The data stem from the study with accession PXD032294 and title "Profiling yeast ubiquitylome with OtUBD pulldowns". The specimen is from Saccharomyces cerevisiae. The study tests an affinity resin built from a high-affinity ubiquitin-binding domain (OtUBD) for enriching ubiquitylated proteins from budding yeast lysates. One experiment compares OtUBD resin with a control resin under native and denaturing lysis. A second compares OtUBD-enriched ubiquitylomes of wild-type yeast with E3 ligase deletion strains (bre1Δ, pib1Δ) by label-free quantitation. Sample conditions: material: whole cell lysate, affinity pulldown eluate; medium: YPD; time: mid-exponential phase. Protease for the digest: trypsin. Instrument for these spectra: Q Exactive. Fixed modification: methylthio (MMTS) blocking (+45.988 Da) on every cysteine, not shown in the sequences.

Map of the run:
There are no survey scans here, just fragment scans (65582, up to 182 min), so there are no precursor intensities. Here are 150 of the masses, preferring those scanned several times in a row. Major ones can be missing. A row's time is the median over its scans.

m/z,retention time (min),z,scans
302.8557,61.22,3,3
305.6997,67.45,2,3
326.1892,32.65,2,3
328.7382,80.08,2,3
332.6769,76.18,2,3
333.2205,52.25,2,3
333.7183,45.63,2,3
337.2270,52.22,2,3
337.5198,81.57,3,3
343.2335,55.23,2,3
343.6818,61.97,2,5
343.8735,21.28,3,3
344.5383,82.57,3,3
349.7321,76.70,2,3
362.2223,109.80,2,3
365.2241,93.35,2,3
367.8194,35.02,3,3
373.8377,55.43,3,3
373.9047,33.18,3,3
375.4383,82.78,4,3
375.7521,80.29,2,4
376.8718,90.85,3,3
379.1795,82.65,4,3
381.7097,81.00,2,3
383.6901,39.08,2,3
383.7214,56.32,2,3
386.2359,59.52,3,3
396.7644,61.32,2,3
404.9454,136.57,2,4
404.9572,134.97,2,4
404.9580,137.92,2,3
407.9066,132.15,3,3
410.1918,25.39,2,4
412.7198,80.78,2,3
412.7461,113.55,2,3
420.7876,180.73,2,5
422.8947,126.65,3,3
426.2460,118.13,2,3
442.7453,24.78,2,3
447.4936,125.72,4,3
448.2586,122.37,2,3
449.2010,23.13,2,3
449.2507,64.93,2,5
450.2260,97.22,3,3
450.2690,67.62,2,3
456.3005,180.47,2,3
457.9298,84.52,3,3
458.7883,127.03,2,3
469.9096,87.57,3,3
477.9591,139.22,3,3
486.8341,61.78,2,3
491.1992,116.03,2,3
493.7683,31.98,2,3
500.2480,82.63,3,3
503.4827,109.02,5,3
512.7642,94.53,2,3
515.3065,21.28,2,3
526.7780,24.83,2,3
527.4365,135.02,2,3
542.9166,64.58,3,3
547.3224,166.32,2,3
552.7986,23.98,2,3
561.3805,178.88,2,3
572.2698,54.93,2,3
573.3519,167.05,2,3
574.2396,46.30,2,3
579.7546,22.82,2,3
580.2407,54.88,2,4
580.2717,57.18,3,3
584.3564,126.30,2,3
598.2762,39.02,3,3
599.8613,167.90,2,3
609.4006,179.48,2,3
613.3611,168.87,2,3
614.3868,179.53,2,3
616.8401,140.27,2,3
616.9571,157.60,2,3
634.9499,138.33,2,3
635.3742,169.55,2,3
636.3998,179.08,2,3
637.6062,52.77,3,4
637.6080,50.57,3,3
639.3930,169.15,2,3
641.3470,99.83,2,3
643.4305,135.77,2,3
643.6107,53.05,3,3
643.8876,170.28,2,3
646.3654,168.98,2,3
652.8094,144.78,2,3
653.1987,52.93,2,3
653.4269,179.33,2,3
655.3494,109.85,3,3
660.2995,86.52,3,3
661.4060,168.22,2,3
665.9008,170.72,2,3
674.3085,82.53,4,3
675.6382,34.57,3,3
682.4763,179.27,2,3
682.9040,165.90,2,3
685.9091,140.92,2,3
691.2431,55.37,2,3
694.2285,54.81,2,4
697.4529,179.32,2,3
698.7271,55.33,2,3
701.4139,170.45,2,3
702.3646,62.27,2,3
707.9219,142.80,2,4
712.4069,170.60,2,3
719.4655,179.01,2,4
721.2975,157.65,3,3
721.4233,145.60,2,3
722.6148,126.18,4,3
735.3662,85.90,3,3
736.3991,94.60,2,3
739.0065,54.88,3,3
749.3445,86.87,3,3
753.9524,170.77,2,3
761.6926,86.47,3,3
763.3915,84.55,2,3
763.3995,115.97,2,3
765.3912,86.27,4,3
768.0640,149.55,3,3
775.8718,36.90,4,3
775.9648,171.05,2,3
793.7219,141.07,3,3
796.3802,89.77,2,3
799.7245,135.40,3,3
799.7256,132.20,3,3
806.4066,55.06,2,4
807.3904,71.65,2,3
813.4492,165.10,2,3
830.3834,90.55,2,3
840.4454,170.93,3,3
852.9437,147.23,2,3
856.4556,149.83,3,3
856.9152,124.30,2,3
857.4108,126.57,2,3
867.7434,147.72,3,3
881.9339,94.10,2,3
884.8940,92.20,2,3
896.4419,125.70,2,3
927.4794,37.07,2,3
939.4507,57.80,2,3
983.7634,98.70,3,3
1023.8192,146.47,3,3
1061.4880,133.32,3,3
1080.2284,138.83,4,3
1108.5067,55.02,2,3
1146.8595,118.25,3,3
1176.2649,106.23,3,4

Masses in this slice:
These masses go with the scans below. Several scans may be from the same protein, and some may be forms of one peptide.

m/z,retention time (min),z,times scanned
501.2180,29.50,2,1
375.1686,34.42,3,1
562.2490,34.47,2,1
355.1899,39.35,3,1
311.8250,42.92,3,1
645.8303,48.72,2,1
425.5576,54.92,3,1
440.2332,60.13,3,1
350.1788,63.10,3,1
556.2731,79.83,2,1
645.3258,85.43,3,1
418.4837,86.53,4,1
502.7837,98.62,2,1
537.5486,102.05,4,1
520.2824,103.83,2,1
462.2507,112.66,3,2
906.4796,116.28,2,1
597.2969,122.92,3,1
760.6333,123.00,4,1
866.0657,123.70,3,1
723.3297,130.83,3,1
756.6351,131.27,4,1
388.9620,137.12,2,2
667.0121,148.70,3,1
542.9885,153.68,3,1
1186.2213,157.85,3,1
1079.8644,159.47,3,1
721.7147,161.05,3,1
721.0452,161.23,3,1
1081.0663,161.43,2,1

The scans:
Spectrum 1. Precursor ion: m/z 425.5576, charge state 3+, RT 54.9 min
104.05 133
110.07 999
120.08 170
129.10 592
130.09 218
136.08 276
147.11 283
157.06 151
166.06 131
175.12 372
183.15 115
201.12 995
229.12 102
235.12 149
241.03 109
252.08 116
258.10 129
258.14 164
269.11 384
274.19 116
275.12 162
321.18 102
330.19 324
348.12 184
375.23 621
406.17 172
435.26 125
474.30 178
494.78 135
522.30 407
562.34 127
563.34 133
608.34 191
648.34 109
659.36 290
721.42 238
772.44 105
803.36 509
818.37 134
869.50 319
Marked peaks: 175.12 [y1 +R] | 522.30 [y4 +SLF] | 659.36 [y5 +H] | 330.19 [y5(2+)] | 772.44 [y6 +L] | 869.50 [y7 +P] | 269.11 [b2 +MH] | 406.17 [b3 +H] | 321.18 [y5-18(2+)] | 494.78 [y8-18(2+)] | 104.05 [Imm-M] | 110.07 [Imm-H] | 120.08 [Imm-F]
First choice: MHHPLHSLFR
ID confidence: almost certain
Lower-ranked matches: none in contention

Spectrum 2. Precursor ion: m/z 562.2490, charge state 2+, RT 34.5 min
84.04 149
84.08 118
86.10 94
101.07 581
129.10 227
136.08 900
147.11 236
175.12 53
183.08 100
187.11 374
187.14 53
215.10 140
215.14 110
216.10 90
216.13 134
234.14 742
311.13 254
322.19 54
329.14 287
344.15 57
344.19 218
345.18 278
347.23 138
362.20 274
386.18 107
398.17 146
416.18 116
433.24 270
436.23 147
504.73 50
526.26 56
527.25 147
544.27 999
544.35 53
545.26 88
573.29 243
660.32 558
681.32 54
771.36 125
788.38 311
Marked peaks: 175.12 [y1 +R] | 322.19 [y2 +F] | 436.23 [y3 +N] | 573.29 [y4 +H] | 660.32 [y5 +S] | 788.38 [y6 +Q] | 504.73 [y8(2+) +GY] | 771.36 [y6-17] | 386.18 [y6-17(2+)] | 84.04 [Imm-Q-17] | 101.07 [Imm-Q] | 136.08 [Imm-Y]
First choice: DGYQSHNFR
ID confidence: almost certain
Lower-ranked matches: none in contention

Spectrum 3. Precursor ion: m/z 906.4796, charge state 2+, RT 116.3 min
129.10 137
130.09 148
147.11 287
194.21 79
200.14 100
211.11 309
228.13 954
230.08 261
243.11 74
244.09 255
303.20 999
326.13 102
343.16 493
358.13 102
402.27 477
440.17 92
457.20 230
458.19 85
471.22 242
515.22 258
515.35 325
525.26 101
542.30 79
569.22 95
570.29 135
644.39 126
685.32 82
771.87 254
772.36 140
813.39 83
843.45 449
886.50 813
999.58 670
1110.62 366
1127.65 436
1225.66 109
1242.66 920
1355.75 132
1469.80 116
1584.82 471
Marked peaks: 147.11 [y1 +K] | 303.20 [y3 +GV] | 402.27 [y4 +V] | 515.35 [y5 +L] | 644.39 [y6 +E] | 886.50 [y8 +NQ] | 999.58 [y9 +L] | 1127.65 [y10 +Q] | 1242.66 [y11 +D] | 1355.75 [y12 +L] | 1469.80 [y13 +N] | 1584.82 [y14 +D] | 228.13 [b2 +VQ] | 343.16 [b3 +D] | 457.20 [b4 +N] | 570.29 [b5 +L] | 685.32 [b6 +D] | 129.10 [y1-18] | 130.09 [y1-17] | 1110.62 [y10-17] | 1225.66 [y11-17] | 211.11 [b2-17] | 326.13 [b3-17] | 440.17 [b4-17] | 200.14 [a2] | 230.08 [int(DN)] | 243.11 [int(NQ)] | 244.09 [int(QD)] | 358.13 [int(QDN)] | 458.19 [int(DNLD)] | 471.22 [int(QDNL)]
First choice: VQDNLDQLNQELVGVK
ID confidence: almost certain
Lower-ranked matches: none in contention

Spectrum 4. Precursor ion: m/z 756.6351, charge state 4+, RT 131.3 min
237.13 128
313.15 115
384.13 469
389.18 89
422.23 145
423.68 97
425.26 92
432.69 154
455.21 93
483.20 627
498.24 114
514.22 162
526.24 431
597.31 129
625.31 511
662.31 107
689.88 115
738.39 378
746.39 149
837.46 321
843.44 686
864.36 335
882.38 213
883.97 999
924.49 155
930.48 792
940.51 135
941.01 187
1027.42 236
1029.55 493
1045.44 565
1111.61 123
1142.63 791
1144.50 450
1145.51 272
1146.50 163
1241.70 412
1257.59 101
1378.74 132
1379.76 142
Marked peaks: 425.26 [y3 +HLR] | 746.39 [y6 +GYT] | 843.44 [y7 +P] | 422.23 [y7(2+)] | 930.48 [y8 +S] | 1029.55 [y9 +V] | 1142.63 [y10 +L] | 1241.70 [y11 +V] | 689.88 [y12(2+) +H] | 883.97 [y16(2+)] | 940.51 [y17(2+) +I] | 384.13 [b3 +DMH] | 483.20 [b4 +V] | 882.38 [b8] | 1045.44 [b9 +Y] | 1144.50 [b10 +V] | 1257.59 [b11 +I] | 864.36 [b8-18] | 432.69 [b8-18(2+)] | 1027.42 [b9-18] | 514.22 [b9-18(2+)] | 455.21 [a4] | 237.13 [int(HV)] | 389.18 [int(PAGY)] | 526.24 [int(PAGYH)] | 625.31 [int(PAGYHV)] | 662.31 [int(PNTSYV)] | 941.01 [y17(2+) M+1]
First choice: DMHVPNTSYVIPAGYHVLVSPGYTHLR
ID confidence: almost certain
Lower-ranked matches: none in contention

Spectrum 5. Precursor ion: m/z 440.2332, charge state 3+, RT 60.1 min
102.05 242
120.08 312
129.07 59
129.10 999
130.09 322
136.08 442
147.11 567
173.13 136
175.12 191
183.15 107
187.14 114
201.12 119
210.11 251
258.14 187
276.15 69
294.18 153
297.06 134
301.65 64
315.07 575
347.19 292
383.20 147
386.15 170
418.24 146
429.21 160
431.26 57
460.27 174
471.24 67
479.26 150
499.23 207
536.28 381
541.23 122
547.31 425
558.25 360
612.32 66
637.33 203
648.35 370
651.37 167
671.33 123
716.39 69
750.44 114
Marked peaks: 147.11 [y1 +K] | 276.15 [y2 +E] | 347.19 [y3 +A] | 460.27 [y4 +L] | 547.31 [y5 +S] | 648.35 [y6 +T] | 429.21 [b4] | 558.25 [b5 +E] | 671.33 [b6 +L] | 129.10 [y1-18] | 130.09 [y1-17] | 258.14 [y2-18] | 541.23 [b5-17] | 102.05 [Imm-E]
First choice: KANDELTSLAEK
ID confidence: almost certain
Lower-ranked matches: none in contention

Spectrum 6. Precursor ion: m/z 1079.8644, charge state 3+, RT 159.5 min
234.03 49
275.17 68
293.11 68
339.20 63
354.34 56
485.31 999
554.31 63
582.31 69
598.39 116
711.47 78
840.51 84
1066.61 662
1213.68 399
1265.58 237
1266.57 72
Marked peaks: 275.17 [y2 +QK] | 485.31 [y4 +PI] | 598.39 [y5 +L] | 711.47 [y6 +L] | 840.51 [y7 +E] | 1066.61 [y9 +PE] | 1213.68 [y10 +F] | 1265.58 [b11] | 293.11 [int(YE)] | 339.20 [int(PIQ)] | 582.31 [int(PEELL)]
First choice: ATYESEVEKLDWEDESIFPEELLPIQK
ID confidence: highly likely
Lower-ranked matches: none in contention

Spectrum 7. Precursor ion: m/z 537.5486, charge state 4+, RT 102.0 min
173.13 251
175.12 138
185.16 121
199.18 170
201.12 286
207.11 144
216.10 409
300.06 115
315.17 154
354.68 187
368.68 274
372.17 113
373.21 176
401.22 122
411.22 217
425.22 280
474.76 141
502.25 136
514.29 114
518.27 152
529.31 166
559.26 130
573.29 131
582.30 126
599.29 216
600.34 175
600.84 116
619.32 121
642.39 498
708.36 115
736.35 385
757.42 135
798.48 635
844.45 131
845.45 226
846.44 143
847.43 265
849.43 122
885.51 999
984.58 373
Marked peaks: 373.21 [y3 +PEK] | 529.31 [y4 +R] | 642.39 [y5 +L] | 798.48 [y7 +GV] | 885.51 [y8 +S] | 984.58 [y9 +V] | 600.34 [y11(2+) +SQ] | 372.17 [b3 +FSH] | 599.29 [b5 +VQ] | 736.35 [b6 +H] | 368.68 [b6(2+)] | 849.43 [b7 +L] | 425.22 [b7(2+)] | 474.76 [b8(2+) +V] | 518.27 [b9(2+) +S] | 582.30 [b10(2+) +Q] | 573.29 [b10-18(2+)] | 207.11 [a2] | 708.36 [a6] | 216.10 [int(SQ)] | 315.17 [int(VSQ)] | 502.25 [int(HVQH)]
First choice: FSHVQHLVSQVSGVLRPEK
ID confidence: almost certain
Lower-ranked matches: none in contention

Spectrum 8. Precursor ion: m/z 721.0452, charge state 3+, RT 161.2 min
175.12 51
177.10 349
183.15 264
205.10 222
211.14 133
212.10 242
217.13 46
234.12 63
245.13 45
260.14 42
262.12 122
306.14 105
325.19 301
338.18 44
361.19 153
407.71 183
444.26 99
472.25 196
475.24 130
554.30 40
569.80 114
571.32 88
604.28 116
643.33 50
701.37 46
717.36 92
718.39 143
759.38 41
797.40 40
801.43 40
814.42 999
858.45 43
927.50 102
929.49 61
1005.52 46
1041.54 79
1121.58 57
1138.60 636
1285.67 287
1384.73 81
Marked peaks: 175.12 [y1 +R] | 338.18 [y2 +Y] | 475.24 [y3 +H] | 604.28 [y4 +E] | 717.36 [y5 +L] | 814.42 [y6 +P] | 407.71 [y6(2+)] | 927.50 [y7 +L] | 1041.54 [y8 +N] | 1138.60 [y9 +P] | 569.80 [y9(2+)] | 1285.67 [y10 +F] | 643.33 [y10(2+)] | 1384.73 [y11 +V] | 205.10 [b2 +GF] | 306.14 [b3 +T] | 797.40 [y6-17] | 1121.58 [y9-17] | 759.38 [b7-18] | 858.45 [b8-18] | 1005.52 [b9-18] | 177.10 [a2] | 183.15 [int(PI-28)] | 211.14 [int(PI)] | 212.10 [int(PN)] | 217.13 [int(FP-28)] | 234.12 [int(NF-28)] | 245.13 [int(FP)] | 262.12 [int(NF)] | 325.19 [int(PIN)] | 361.19 [int(NFV)] | 472.25 [int(PINF)] | 571.32 [int(PINFV)] | 718.39 [int(PINFVF)]
First choice: GFTPINFVFPNLPLEHYR
ID confidence: almost certain
Lower-ranked matches: none in contention

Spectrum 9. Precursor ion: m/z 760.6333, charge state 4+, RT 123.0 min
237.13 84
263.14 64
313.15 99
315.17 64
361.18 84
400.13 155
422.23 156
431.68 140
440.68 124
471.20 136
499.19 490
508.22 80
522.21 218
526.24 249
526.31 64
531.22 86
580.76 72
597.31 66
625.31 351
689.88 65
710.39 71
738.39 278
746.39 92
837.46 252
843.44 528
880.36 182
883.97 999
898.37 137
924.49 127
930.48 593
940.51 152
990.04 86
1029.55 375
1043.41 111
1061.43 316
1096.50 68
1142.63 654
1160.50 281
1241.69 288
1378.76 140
Compared with scan 4, this peptide measures about 15.99 Da heavier. Recurring here: that scan's y7(2+), y8, y9, y10, y11, y12(2+), y16(2+) and y17(2+). Moved by the same mass: scan 4's b3 to 400.13, b4 to 499.19, b8 to 898.37, b9 to 1061.43, b10 to 1160.50.
Marked peaks: 526.31 [y4] | 746.39 [y6 +GY] | 843.44 [y7 +P] | 422.23 [y7(2+)] | 930.48 [y8 +S] | 1029.55 [y9 +V] | 1142.63 [y10 +L] | 1241.69 [y11 +V] | 1378.76 [y12 +H] | 689.88 [y12(2+)] | 883.97 [y16(2+)] | 940.51 [y17(2+) +I] | 990.04 [y18(2+) +V] | 400.13 [b3 +DM(ox)H] | 499.19 [b4 +V] | 898.37 [b8] | 1061.43 [b9 +Y] | 531.22 [b9(2+)] | 1160.50 [b10 +V] | 580.76 [b10(2+)] | 880.36 [b8-18] | 440.68 [b8-18(2+)] | 1043.41 [b9-18] | 522.21 [b9-18(2+)] | 1096.50 [b10-64] | 471.20 [a4] | 237.13 [int(HV)] | 263.14 [int(YV)] | 526.24 [int(PAGYH)] | 625.31 [int(PAGYHV)]
First choice: DM(ox)HVPNTSYVIPAGYHVLVSPGYTHLR
ID confidence: almost certain
Lower-ranked matches: none in contention

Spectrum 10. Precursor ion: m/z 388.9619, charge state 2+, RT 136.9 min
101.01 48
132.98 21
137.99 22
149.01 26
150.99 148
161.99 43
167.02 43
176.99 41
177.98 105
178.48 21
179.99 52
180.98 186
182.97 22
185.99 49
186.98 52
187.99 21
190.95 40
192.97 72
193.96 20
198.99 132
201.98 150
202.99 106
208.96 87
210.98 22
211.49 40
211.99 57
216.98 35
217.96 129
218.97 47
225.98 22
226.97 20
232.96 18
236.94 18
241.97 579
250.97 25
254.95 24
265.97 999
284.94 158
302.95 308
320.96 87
Marked peaks: -
First choice: unknown

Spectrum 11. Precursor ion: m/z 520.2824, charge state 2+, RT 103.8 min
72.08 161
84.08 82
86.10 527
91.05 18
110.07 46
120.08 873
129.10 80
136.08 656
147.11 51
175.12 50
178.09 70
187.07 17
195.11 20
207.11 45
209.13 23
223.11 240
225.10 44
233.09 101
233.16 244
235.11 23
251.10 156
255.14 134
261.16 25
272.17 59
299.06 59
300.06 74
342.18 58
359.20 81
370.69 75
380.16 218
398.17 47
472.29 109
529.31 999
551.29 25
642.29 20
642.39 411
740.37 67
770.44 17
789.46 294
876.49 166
Marked peaks: 175.12 [y1 +R] | 272.17 [y2 +P] | 359.20 [y3 +S] | 472.29 [y4 +I] | 529.31 [y5 +G] | 642.39 [y6 +I] | 789.46 [y7 +F] | 876.49 [y8 +S] | 251.10 [b2 +YS] | 398.17 [b3 +F] | 255.14 [y2-17] | 342.18 [y3-17] | 233.09 [b2-18] | 380.16 [b3-18] | 223.11 [a2] | 207.11 [int(SF-28)] | 233.16 [int(FI-28)] | 235.11 [int(SF)] | 261.16 [int(FI)] | 86.10 [Imm-L/I] | 120.08 [Imm-F] | 136.08 [Imm-Y]
First choice: YSFIGISPR
ID confidence: almost certain
Lower-ranked matches: none in contention

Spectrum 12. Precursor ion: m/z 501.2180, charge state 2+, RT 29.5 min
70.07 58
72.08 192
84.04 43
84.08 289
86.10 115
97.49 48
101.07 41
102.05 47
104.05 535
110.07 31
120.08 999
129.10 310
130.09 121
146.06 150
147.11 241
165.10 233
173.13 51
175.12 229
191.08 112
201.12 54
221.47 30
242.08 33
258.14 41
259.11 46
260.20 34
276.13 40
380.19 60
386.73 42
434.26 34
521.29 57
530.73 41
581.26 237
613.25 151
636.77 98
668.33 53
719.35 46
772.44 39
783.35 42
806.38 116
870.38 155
Marked peaks: 147.11 [y1 +K] | 260.20 [y2 +L] | 434.26 [y4 +SS] | 521.29 [y5 +S] | 668.33 [y6 +M(ox)] | 783.35 [y7 +D] | 870.38 [y8 +S] | 129.10 [y1-18] | 130.09 [y1-17] | 719.35 [y7-64] | 806.38 [y8-64] | 191.08 [a2] | 84.08 [Imm-K-17] | 86.10 [Imm-L/I] | 104.05 [Imm-M]
First choice: MSDM(ox)SSSLK
ID confidence: almost certain
Lower-ranked matches: none in contention

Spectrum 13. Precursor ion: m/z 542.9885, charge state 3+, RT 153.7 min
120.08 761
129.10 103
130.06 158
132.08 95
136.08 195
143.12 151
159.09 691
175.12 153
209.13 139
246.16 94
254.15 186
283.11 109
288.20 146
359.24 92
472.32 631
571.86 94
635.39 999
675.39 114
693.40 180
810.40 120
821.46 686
Marked peaks: 175.12 [y1 +R] | 246.16 [y2 +A] | 359.24 [y3 +L] | 472.32 [y4 +L] | 635.39 [y5 +Y] | 693.40 [b7] | 675.39 [b7-18] | 136.08 [Imm-Y] | 159.09 [Imm-W]
First choice: GKHSIGLIWYLLAR
ID confidence: almost certain
Lower-ranked matches: none in contention

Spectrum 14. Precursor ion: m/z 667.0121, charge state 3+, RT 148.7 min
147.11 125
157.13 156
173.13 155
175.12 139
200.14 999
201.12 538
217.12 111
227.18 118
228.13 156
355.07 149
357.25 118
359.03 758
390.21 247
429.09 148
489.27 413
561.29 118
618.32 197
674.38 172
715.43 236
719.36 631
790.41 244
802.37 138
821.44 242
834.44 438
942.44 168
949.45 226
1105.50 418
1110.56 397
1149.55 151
Marked peaks: 175.12 [y1 +R] | 390.21 [y3 +TN] | 489.27 [y4 +V] | 618.32 [y5 +E] | 719.36 [y6 +T] | 790.41 [y7 +A] | 834.44 [b7] | 1110.56 [b9 +FE] | 201.12 [a2] | 227.18 [int(LL)]
First choice: DLQNHLLFEVATEVTNR
ID confidence: almost certain
Lower-ranked matches: none in contention

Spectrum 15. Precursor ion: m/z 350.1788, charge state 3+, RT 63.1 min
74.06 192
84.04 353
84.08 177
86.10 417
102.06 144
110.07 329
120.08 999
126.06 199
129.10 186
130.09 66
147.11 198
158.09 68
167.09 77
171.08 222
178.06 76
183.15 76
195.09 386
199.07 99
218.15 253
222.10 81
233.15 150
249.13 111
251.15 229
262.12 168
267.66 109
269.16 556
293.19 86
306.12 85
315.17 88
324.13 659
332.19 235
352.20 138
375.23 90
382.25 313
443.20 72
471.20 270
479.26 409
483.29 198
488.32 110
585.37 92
Marked peaks: 147.11 [y1 +K] | 74.06 [y1(2+)] | 218.15 [y2 +A] | 332.19 [y3 +N] | 479.26 [y4 +F] | 195.09 [b2 +GH] | 324.13 [b3 +E] | 471.20 [b4 +F] | 129.10 [y1-18] | 130.09 [y1-17] | 315.17 [y3-17] | 306.12 [b3-18] | 167.09 [a2] | 443.20 [a4] | 262.12 [int(FN)] | 84.04 [Imm-E-18] | 84.08 [Imm-K-17] | 102.06 [Imm-E] | 110.07 [Imm-H] | 120.08 [Imm-F]
First choice: GHEFVFNAK
ID confidence: almost certain
Lower-ranked matches: none in contention

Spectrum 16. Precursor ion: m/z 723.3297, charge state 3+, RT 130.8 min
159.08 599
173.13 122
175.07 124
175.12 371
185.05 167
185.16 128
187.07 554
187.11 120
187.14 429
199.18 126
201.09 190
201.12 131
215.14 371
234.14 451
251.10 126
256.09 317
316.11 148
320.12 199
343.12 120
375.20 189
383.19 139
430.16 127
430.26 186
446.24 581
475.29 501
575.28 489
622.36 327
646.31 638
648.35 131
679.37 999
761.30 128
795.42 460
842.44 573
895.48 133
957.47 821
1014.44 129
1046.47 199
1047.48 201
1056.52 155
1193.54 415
Marked peaks: 234.14 [y2 +SK] | 475.29 [y5 +GAI] | 622.36 [y6 +F] | 679.37 [y7 +G] | 842.44 [y8 +Y] | 957.47 [y9 +D] | 1056.52 [y10 +V] | 201.12 [y4-17(2+)] | 185.05 [b2-18] | 256.09 [b3-18] | 343.12 [b4-18] | 430.16 [b5-18] | 175.07 [a2] | 316.11 [int(GEE)]
First choice: DSASSYSVGEEVDYGFGAISK
ID confidence: highly likely
Lower-ranked matches: none in contention

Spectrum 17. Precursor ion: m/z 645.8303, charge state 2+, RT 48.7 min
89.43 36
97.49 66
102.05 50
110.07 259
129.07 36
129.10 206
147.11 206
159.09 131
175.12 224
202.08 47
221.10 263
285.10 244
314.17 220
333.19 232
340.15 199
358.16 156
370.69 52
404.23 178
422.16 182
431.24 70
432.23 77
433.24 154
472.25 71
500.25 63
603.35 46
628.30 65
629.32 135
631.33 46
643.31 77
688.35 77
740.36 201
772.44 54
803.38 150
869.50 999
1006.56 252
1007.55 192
Against scan 1, the neutral mass is about 16.00 Da heavier. Shared peaks include scan 1's y1, y6 and y7. Moved by the same mass: that scan's b2 to 285.10, b3 to 422.16.
Marked peaks: 175.12 [y1 +R] | 772.44 [y6] | 869.50 [y7 +P] | 1006.56 [y8 +H] | 285.10 [b2 +M(ox)H] | 422.16 [b3 +H] | 221.10 [b2-64] | 358.16 [b3-64] | 110.07 [Imm-H]
First choice: M(ox)HHPLHSLFR
ID confidence: highly likely
Lower-ranked matches: none in contention

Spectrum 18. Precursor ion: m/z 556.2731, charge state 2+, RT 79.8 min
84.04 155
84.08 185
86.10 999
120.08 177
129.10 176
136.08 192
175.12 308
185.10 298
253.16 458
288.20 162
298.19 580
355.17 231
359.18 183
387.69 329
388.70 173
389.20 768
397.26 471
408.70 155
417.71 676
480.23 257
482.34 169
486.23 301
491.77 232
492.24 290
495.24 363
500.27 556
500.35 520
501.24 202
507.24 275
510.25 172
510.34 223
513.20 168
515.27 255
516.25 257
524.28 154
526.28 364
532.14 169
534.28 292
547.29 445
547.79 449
Marked peaks: -
First choice: unassigned

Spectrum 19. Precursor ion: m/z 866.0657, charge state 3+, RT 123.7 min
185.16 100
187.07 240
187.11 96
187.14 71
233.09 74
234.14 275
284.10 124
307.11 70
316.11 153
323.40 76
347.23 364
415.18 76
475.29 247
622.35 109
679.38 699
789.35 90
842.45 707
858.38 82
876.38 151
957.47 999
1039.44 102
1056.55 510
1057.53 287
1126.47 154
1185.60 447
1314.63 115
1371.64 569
Relative to scan 16, the neutral mass is about 428.21 Da heavier. Shared peaks include that scan's y2, y5, y6, y7, y8, y9 and y10.
Marked peaks: 234.14 [y2 +SK] | 347.23 [y3 +I] | 475.29 [y5 +GA] | 622.35 [y6 +F] | 679.38 [y7 +G] | 842.45 [y8 +Y] | 957.47 [y9 +D] | 1056.55 [y10 +V] | 1185.60 [y11 +E] | 1314.63 [y12 +E] | 1371.64 [y13 +G] | 789.35 [b7] | 876.38 [b8 +S] | 1039.44 [b9 +Y] | 1126.47 [b10 +S] | 284.10 [b2-17] | 858.38 [b8-18] | 187.07 [int(GE)] | 187.11 [int(SV)] | 316.11 [int(GEE)] | 415.18 [int(VGEE)]
First choice: WNKDSASSYSVGEEVDYGFGAISK
ID confidence: almost certain
Lower-ranked matches: none in contention

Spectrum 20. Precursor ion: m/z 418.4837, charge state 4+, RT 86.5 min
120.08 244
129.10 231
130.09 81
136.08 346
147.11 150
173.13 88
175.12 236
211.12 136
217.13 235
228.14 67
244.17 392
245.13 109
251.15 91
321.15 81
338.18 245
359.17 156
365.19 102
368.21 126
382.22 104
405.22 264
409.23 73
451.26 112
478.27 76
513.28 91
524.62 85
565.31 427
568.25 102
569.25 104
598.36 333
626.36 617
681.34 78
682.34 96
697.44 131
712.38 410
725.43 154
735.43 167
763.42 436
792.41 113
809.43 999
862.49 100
Marked peaks: 175.12 [y1 +R] | 338.18 [y2 +Y] | 451.26 [y3 +I] | 565.31 [y4 +N] | 712.38 [y5 +F] | 809.43 [y6 +P] | 405.22 [y6(2+)] | 524.62 [y13(3+)] | 725.43 [b7] | 862.49 [b8 +H] | 321.15 [y2-17] | 792.41 [y6-17] | 697.44 [a7] | 217.13 [int(PF-28)] | 228.14 [int(AR)] | 245.13 [int(PF)] | 251.15 [int(LH)] | 359.17 [int(PFN)] | 120.08 [Imm-F] | 136.08 [Imm-Y]
First choice: VARPTSLHPFNIYR
ID confidence: almost certain
Lower-ranked matches: none in contention

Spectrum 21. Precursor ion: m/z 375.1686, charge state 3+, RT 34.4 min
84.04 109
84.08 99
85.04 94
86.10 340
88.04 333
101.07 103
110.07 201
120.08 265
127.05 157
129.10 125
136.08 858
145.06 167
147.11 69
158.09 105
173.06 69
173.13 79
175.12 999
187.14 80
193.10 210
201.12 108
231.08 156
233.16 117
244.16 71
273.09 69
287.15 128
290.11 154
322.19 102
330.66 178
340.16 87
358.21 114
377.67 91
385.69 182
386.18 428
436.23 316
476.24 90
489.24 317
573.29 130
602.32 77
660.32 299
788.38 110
The same neutral mass as scan 2, at another charge and at about the same time. Shared peaks include scan 2's y1, y2, y3, y4, y5 and y6.
Marked peaks: 175.12 [y1 +R] | 322.19 [y2 +F] | 436.23 [y3 +N] | 573.29 [y4 +H] | 287.15 [y4(2+)] | 660.32 [y5 +S] | 330.66 [y5(2+)] | 788.38 [y6 +Q] | 173.06 [b2 +DG] | 158.09 [y1-17] | 385.69 [y6-18(2+)] | 386.18 [y6-17(2+)] | 88.04 [a1] | 145.06 [a2] | 84.04 [Imm-Q-17] | 101.07 [Imm-Q] | 110.07 [Imm-H] | 120.08 [Imm-F] | 136.08 [Imm-Y]
First choice: DGYQSHNFR
ID confidence: almost certain
Lower-ranked matches: none in contention

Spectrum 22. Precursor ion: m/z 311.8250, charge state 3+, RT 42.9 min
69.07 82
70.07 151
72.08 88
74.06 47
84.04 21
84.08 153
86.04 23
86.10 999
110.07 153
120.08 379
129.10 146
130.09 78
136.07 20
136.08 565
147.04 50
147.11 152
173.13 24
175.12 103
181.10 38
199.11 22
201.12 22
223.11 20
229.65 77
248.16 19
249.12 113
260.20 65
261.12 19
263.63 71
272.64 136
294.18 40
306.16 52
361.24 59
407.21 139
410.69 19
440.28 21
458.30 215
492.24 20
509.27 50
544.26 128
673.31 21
Marked peaks: 175.12 [y1 +R] | 306.16 [y2 +M] | 407.21 [y3 +T] | 544.26 [y4 +H] | 272.64 [y4(2+)] | 673.31 [y5 +E] | 410.69 [y6(2+) +F] | 263.63 [y4-18(2+)] | 74.06 [Imm-T] | 84.04 [Imm-E-18] | 86.10 [Imm-L/I] | 110.07 [Imm-H] | 120.08 [Imm-F]
First choice: IFEHTMR
ID confidence: almost certain
Lower-ranked matches: none in contention

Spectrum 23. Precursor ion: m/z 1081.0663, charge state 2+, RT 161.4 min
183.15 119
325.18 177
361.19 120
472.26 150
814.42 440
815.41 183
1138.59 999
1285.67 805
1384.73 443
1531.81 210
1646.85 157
Same neutral mass as scan 8, at another charge and at about the same time. Shared peaks include scan 8's y6, y9, y10 and y11.
Marked peaks: 814.42 [y6] | 1138.59 [y9 +PNL] | 1285.67 [y10 +F] | 1384.73 [y11 +V] | 1531.81 [y12 +F] | 361.19 [int(NFV)] | 472.26 [int(PINF)]
First choice: GFTPINFVFPNLPLEHYR
ID confidence: highly likely
Lower-ranked matches: none in contention

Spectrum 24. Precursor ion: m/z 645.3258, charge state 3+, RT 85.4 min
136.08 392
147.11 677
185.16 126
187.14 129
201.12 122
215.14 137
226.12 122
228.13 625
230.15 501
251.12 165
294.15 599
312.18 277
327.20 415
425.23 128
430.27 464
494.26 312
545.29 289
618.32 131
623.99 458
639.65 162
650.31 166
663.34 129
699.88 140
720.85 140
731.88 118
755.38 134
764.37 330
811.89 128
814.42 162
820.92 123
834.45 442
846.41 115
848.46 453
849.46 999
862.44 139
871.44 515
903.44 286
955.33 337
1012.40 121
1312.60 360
Marked peaks: 147.11 [y1 +K] | 294.15 [y2 +M(ox)] | 494.26 [y4 +SL] | 731.88 [y12(2+)] | 846.41 [y14(2+) +ND] | 903.44 [y15(2+) +N] | 663.34 [b11(2+)] | 720.85 [b12(2+) +D] | 764.37 [b13(2+) +S] | 820.92 [b14(2+) +L] | 230.15 [y2-64] | 430.27 [y4-64] | 545.29 [y5-64] | 699.88 [y12-64(2+)] | 814.42 [y14-64(2+)] | 871.44 [y15-64(2+)] | 226.12 [b2-17] | 623.99 [p-64(3+)] | 639.65 [p-17(3+)]
First choice: KNNDIQDRDLIDSLM(ox)K
ID confidence: almost certain
Lower-ranked matches: none in contention

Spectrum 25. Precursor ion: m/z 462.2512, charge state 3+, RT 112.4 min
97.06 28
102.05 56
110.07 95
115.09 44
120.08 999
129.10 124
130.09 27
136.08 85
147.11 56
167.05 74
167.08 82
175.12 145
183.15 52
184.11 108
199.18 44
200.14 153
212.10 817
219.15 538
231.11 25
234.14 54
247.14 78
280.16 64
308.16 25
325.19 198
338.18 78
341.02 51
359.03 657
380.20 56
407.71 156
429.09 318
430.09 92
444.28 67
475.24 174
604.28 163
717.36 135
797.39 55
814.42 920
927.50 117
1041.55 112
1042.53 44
Relative to scan 8, this peptide measures about 776.38 Da lighter. Shared peaks include that scan's y2, y3, y4, y5, y6, y6(2+), y7 and y8.
Marked peaks: 175.12 [y1 +R] | 338.18 [y2 +Y] | 475.24 [y3 +H] | 604.28 [y4 +E] | 717.36 [y5 +L] | 814.42 [y6 +P] | 407.71 [y6(2+)] | 927.50 [y7 +L] | 1041.55 [y8 +N] | 380.20 [y9(3+) +P] | 247.14 [b2 +VF] | 797.39 [y6-17] | 219.15 [a2] | 184.11 [int(PN-28)] | 212.10 [int(PN)] | 325.19 [int(PNL)] | 102.05 [Imm-E] | 110.07 [Imm-H] | 120.08 [Imm-F] | 136.08 [Imm-Y]
First choice: VFPNLPLEHYR
ID confidence: almost certain
Lower-ranked matches: none in contention

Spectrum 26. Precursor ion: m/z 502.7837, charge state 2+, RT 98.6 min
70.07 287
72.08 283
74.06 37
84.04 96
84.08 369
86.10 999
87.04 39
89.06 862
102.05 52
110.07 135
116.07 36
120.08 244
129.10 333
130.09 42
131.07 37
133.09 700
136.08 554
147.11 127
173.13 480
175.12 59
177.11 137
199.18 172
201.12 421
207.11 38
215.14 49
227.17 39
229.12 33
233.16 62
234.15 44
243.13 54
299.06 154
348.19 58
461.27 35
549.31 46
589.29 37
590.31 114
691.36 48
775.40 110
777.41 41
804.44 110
Marked peaks: 147.11 [y1 +K] | 348.19 [y3 +SN] | 461.27 [y4 +L] | 590.31 [y5 +E] | 691.36 [y6 +T] | 804.44 [y7 +L] | 201.12 [b2 +SL] | 129.10 [y1-18] | 130.09 [y1-17] | 173.13 [a2] | 74.06 [Imm-T] | 84.04 [Imm-E-18] | 84.08 [Imm-K-17] | 86.10 [Imm-L/I] | 102.05 [Imm-E]
First choice: SLLTELSNK
ID confidence: almost certain
Lower-ranked matches: none in contention

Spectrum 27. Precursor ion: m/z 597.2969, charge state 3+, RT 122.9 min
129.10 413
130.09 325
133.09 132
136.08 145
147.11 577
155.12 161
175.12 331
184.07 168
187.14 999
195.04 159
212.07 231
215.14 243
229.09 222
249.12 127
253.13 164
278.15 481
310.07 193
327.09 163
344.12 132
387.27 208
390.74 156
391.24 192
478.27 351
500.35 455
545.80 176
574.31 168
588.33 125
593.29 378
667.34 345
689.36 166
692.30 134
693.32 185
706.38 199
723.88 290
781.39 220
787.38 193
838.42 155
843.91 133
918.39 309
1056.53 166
Marked peaks: 147.11 [y1 +K] | 278.15 [y2 +M] | 391.24 [y3 +L] | 478.27 [y4 +S] | 593.29 [y5 +D] | 706.38 [y6 +I] | 545.80 [y9(2+) +RDL] | 667.34 [y11(2+) +QD] | 723.88 [y12(2+) +I] | 781.39 [y13(2+) +D] | 838.42 [y14(2+) +N] | 229.09 [b2 +NN] | 344.12 [b3 +D] | 129.10 [y1-18] | 130.09 [y1-17] | 689.36 [y6-17] | 212.07 [b2-17] | 327.09 [b3-17]
First choice: NNDIQDRDLIDSLMK
ID confidence: almost certain
Lower-ranked matches: none in contention

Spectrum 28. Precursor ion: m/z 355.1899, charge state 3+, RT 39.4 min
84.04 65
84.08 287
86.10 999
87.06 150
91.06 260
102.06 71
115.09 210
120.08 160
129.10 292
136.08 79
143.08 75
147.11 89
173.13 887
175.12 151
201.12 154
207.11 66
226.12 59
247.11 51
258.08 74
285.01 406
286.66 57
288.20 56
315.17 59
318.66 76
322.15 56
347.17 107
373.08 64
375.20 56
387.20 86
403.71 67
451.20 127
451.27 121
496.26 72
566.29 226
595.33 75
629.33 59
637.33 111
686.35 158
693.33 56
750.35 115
Marked peaks: 175.12 [y1 +R] | 322.15 [y2 +M(ox)] | 451.20 [y3 +E] | 693.33 [y4 +K(gg)] | 347.17 [y4(2+)] | 750.35 [y5 +G] | 201.12 [b2 +SL] | 387.20 [y3-64] | 629.33 [y4-64] | 315.17 [y4-64(2+)] | 686.35 [y5-64] | 173.13 [a2] | 84.04 [Imm-E-18] | 86.10 [Imm-L/I] | 102.06 [Imm-E]
First choice: SLLGK(gg)EM(ox)R
ID confidence: more likely than not
Lower-ranked matches: none in contention

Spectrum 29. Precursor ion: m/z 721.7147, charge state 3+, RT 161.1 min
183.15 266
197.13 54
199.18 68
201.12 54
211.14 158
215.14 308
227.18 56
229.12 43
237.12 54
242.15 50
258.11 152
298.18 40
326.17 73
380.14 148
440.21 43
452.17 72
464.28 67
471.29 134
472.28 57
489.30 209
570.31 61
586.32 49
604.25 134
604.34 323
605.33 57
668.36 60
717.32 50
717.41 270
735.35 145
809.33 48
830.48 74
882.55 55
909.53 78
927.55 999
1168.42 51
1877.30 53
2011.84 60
Marked peaks: 489.30 [y4] | 717.41 [y6 +LN(deam)] | 927.55 [y8 +PL] | 464.28 [y8(2+)] | 735.35 [b6] | 471.29 [y4-18] | 586.32 [y5-18] | 909.53 [y8-18] | 326.17 [b3-18] | 215.14 [a2] | 183.15 [int(PL-28)] | 199.18 [int(LL-28)] | 201.12 [int(DL-28)] | 211.14 [int(PL)] | 227.18 [int(LL)] | 229.12 [int(DL)] | 242.15 [int(LQ)] | 258.11 [int(QE)] | 380.14 [int(TYD)] | 668.36 [int(PLLN(deam)QT)]
First choice: ELTYDLLQEMPLLN(deam)QTIK
ID confidence: highly likely
Lower-ranked matches: none in contention

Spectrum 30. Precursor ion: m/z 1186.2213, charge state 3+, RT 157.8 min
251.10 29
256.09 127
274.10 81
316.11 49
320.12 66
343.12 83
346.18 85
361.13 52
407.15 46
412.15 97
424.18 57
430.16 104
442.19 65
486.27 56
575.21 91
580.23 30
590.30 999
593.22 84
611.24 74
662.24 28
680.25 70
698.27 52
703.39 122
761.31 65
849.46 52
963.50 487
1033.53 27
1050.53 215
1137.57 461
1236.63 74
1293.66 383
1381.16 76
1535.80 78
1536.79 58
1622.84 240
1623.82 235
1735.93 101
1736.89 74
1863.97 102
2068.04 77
Relative to scan 16, this peptide measures about 1388.67 Da heavier. Shifted by that mass: scan 16's y2 to 1622.84 (y15 here), y5 to 1863.97 (y18 here), y7 to 2068.04 (y20 here).
Marked peaks: 346.18 [y4] | 590.30 [y6 +PF] | 703.39 [y7 +L] | 963.50 [y9 +PY] | 1050.53 [y10 +S] | 1137.57 [y11 +S] | 1236.63 [y12 +V] | 1293.66 [y13 +G] | 1535.80 [y14 +K(gg)] | 1622.84 [y15 +S] | 1863.97 [y18 +GAI] | 2068.04 [y20 +GF] | 274.10 [b3 +DSA] | 361.13 [b4 +S] | 611.24 [b6 +SY] | 698.27 [b7 +S] | 256.09 [b3-18] | 343.12 [b4-18] | 430.16 [b5-18] | 593.22 [b6-18] | 680.25 [b7-18] | 251.10 [int(SY)] | 316.11 [int(GEE)] | 486.27 [int(SK(gg)GV)]
First choice: DSASSYSVGEEVDYGFGAISK(gg)GVSSPYLPFGGGR
ID confidence: highly likely
Lower-ranked matches: none in contention

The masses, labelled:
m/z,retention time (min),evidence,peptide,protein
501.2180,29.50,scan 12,MSDM(ox)SSSLK,SEC22
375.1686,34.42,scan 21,DGYQSHNFR,MUP1
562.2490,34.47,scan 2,DGYQSHNFR,MUP1
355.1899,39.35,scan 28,SLLGK(gg)EM(ox)R (uncertain),"ERG11, if the peptide is right"
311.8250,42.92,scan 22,IFEHTMR,GSY1
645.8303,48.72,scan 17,M(ox)HHPLHSLFR,ERG11
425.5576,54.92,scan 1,MHHPLHSLFR,ERG11
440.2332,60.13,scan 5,KANDELTSLAEK,RRP3
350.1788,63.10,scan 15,GHEFVFNAK,ERG11
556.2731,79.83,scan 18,not assigned,-
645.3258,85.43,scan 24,KNNDIQDRDLIDSLM(ox)K,ERG11
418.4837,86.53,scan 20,VARPTSLHPFNIYR,TRP2
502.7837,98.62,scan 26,SLLTELSNK,MLP2
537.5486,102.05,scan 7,FSHVQHLVSQVSGVLRPEK,TRP2
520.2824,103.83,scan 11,YSFIGISPR,TRP2
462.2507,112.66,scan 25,VFPNLPLEHYR,ERG11
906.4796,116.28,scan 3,VQDNLDQLNQELVGVK,SEC22
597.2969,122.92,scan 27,NNDIQDRDLIDSLMK,ERG11
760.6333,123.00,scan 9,DM(ox)HVPNTSYVIPAGYHVLVSPGYTHLR,ERG11
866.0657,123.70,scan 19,WNKDSASSYSVGEEVDYGFGAISK,ERG11
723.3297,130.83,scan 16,DSASSYSVGEEVDYGFGAISK,ERG11
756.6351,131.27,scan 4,DMHVPNTSYVIPAGYHVLVSPGYTHLR,ERG11
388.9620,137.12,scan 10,not assigned,-
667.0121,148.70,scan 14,DLQNHLLFEVATEVTNR,GSY1
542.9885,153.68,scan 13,GKHSIGLIWYLLAR,RPS0B (or a close relative)
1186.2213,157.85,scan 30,DSASSYSVGEEVDYGFGAISK(gg)GVSSPYLPFGGGR,ERG11
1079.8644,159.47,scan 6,ATYESEVEKLDWEDESIFPEELLPIQK,GSY1
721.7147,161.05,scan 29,ELTYDLLQEMPLLN(deam)QTIK,ERG11
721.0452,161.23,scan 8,GFTPINFVFPNLPLEHYR,ERG11
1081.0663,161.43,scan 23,GFTPINFVFPNLPLEHYR,ERG11

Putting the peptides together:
- Scans 1, 4, 8, 9, 15, 16, 17, 19, 23, 24, 25, 27, 29 and 30: 11 peptides of Lanosterol 14-alpha demethylase CYP51 (ERG11, P10614). These scans cover residues 108-116, 235-252, 274-289, 354-371, 376-385, 390-416 and 431-467 of its 530 residues. Scan 28 may belong here too.
- Scans 3 and 12: 2 peptides of Protein transport protein SEC22 (SEC22, P22214). These scans cover residues 129-144 and 164-172 of its 214 residues.
- Scans 6, 14 and 22: 3 peptides of Glycogen [starch] synthase isoform 1 (GSY1, P23337). These scans cover residues 4-20, 52-78 and 393-399 of its 708 residues.
- Scans 7, 11 and 20: 3 peptides of Anthranilate synthase component 1 (TRP2, P00899). These scans cover residues 75-83, 258-271 and 375-393 of its 507 residues.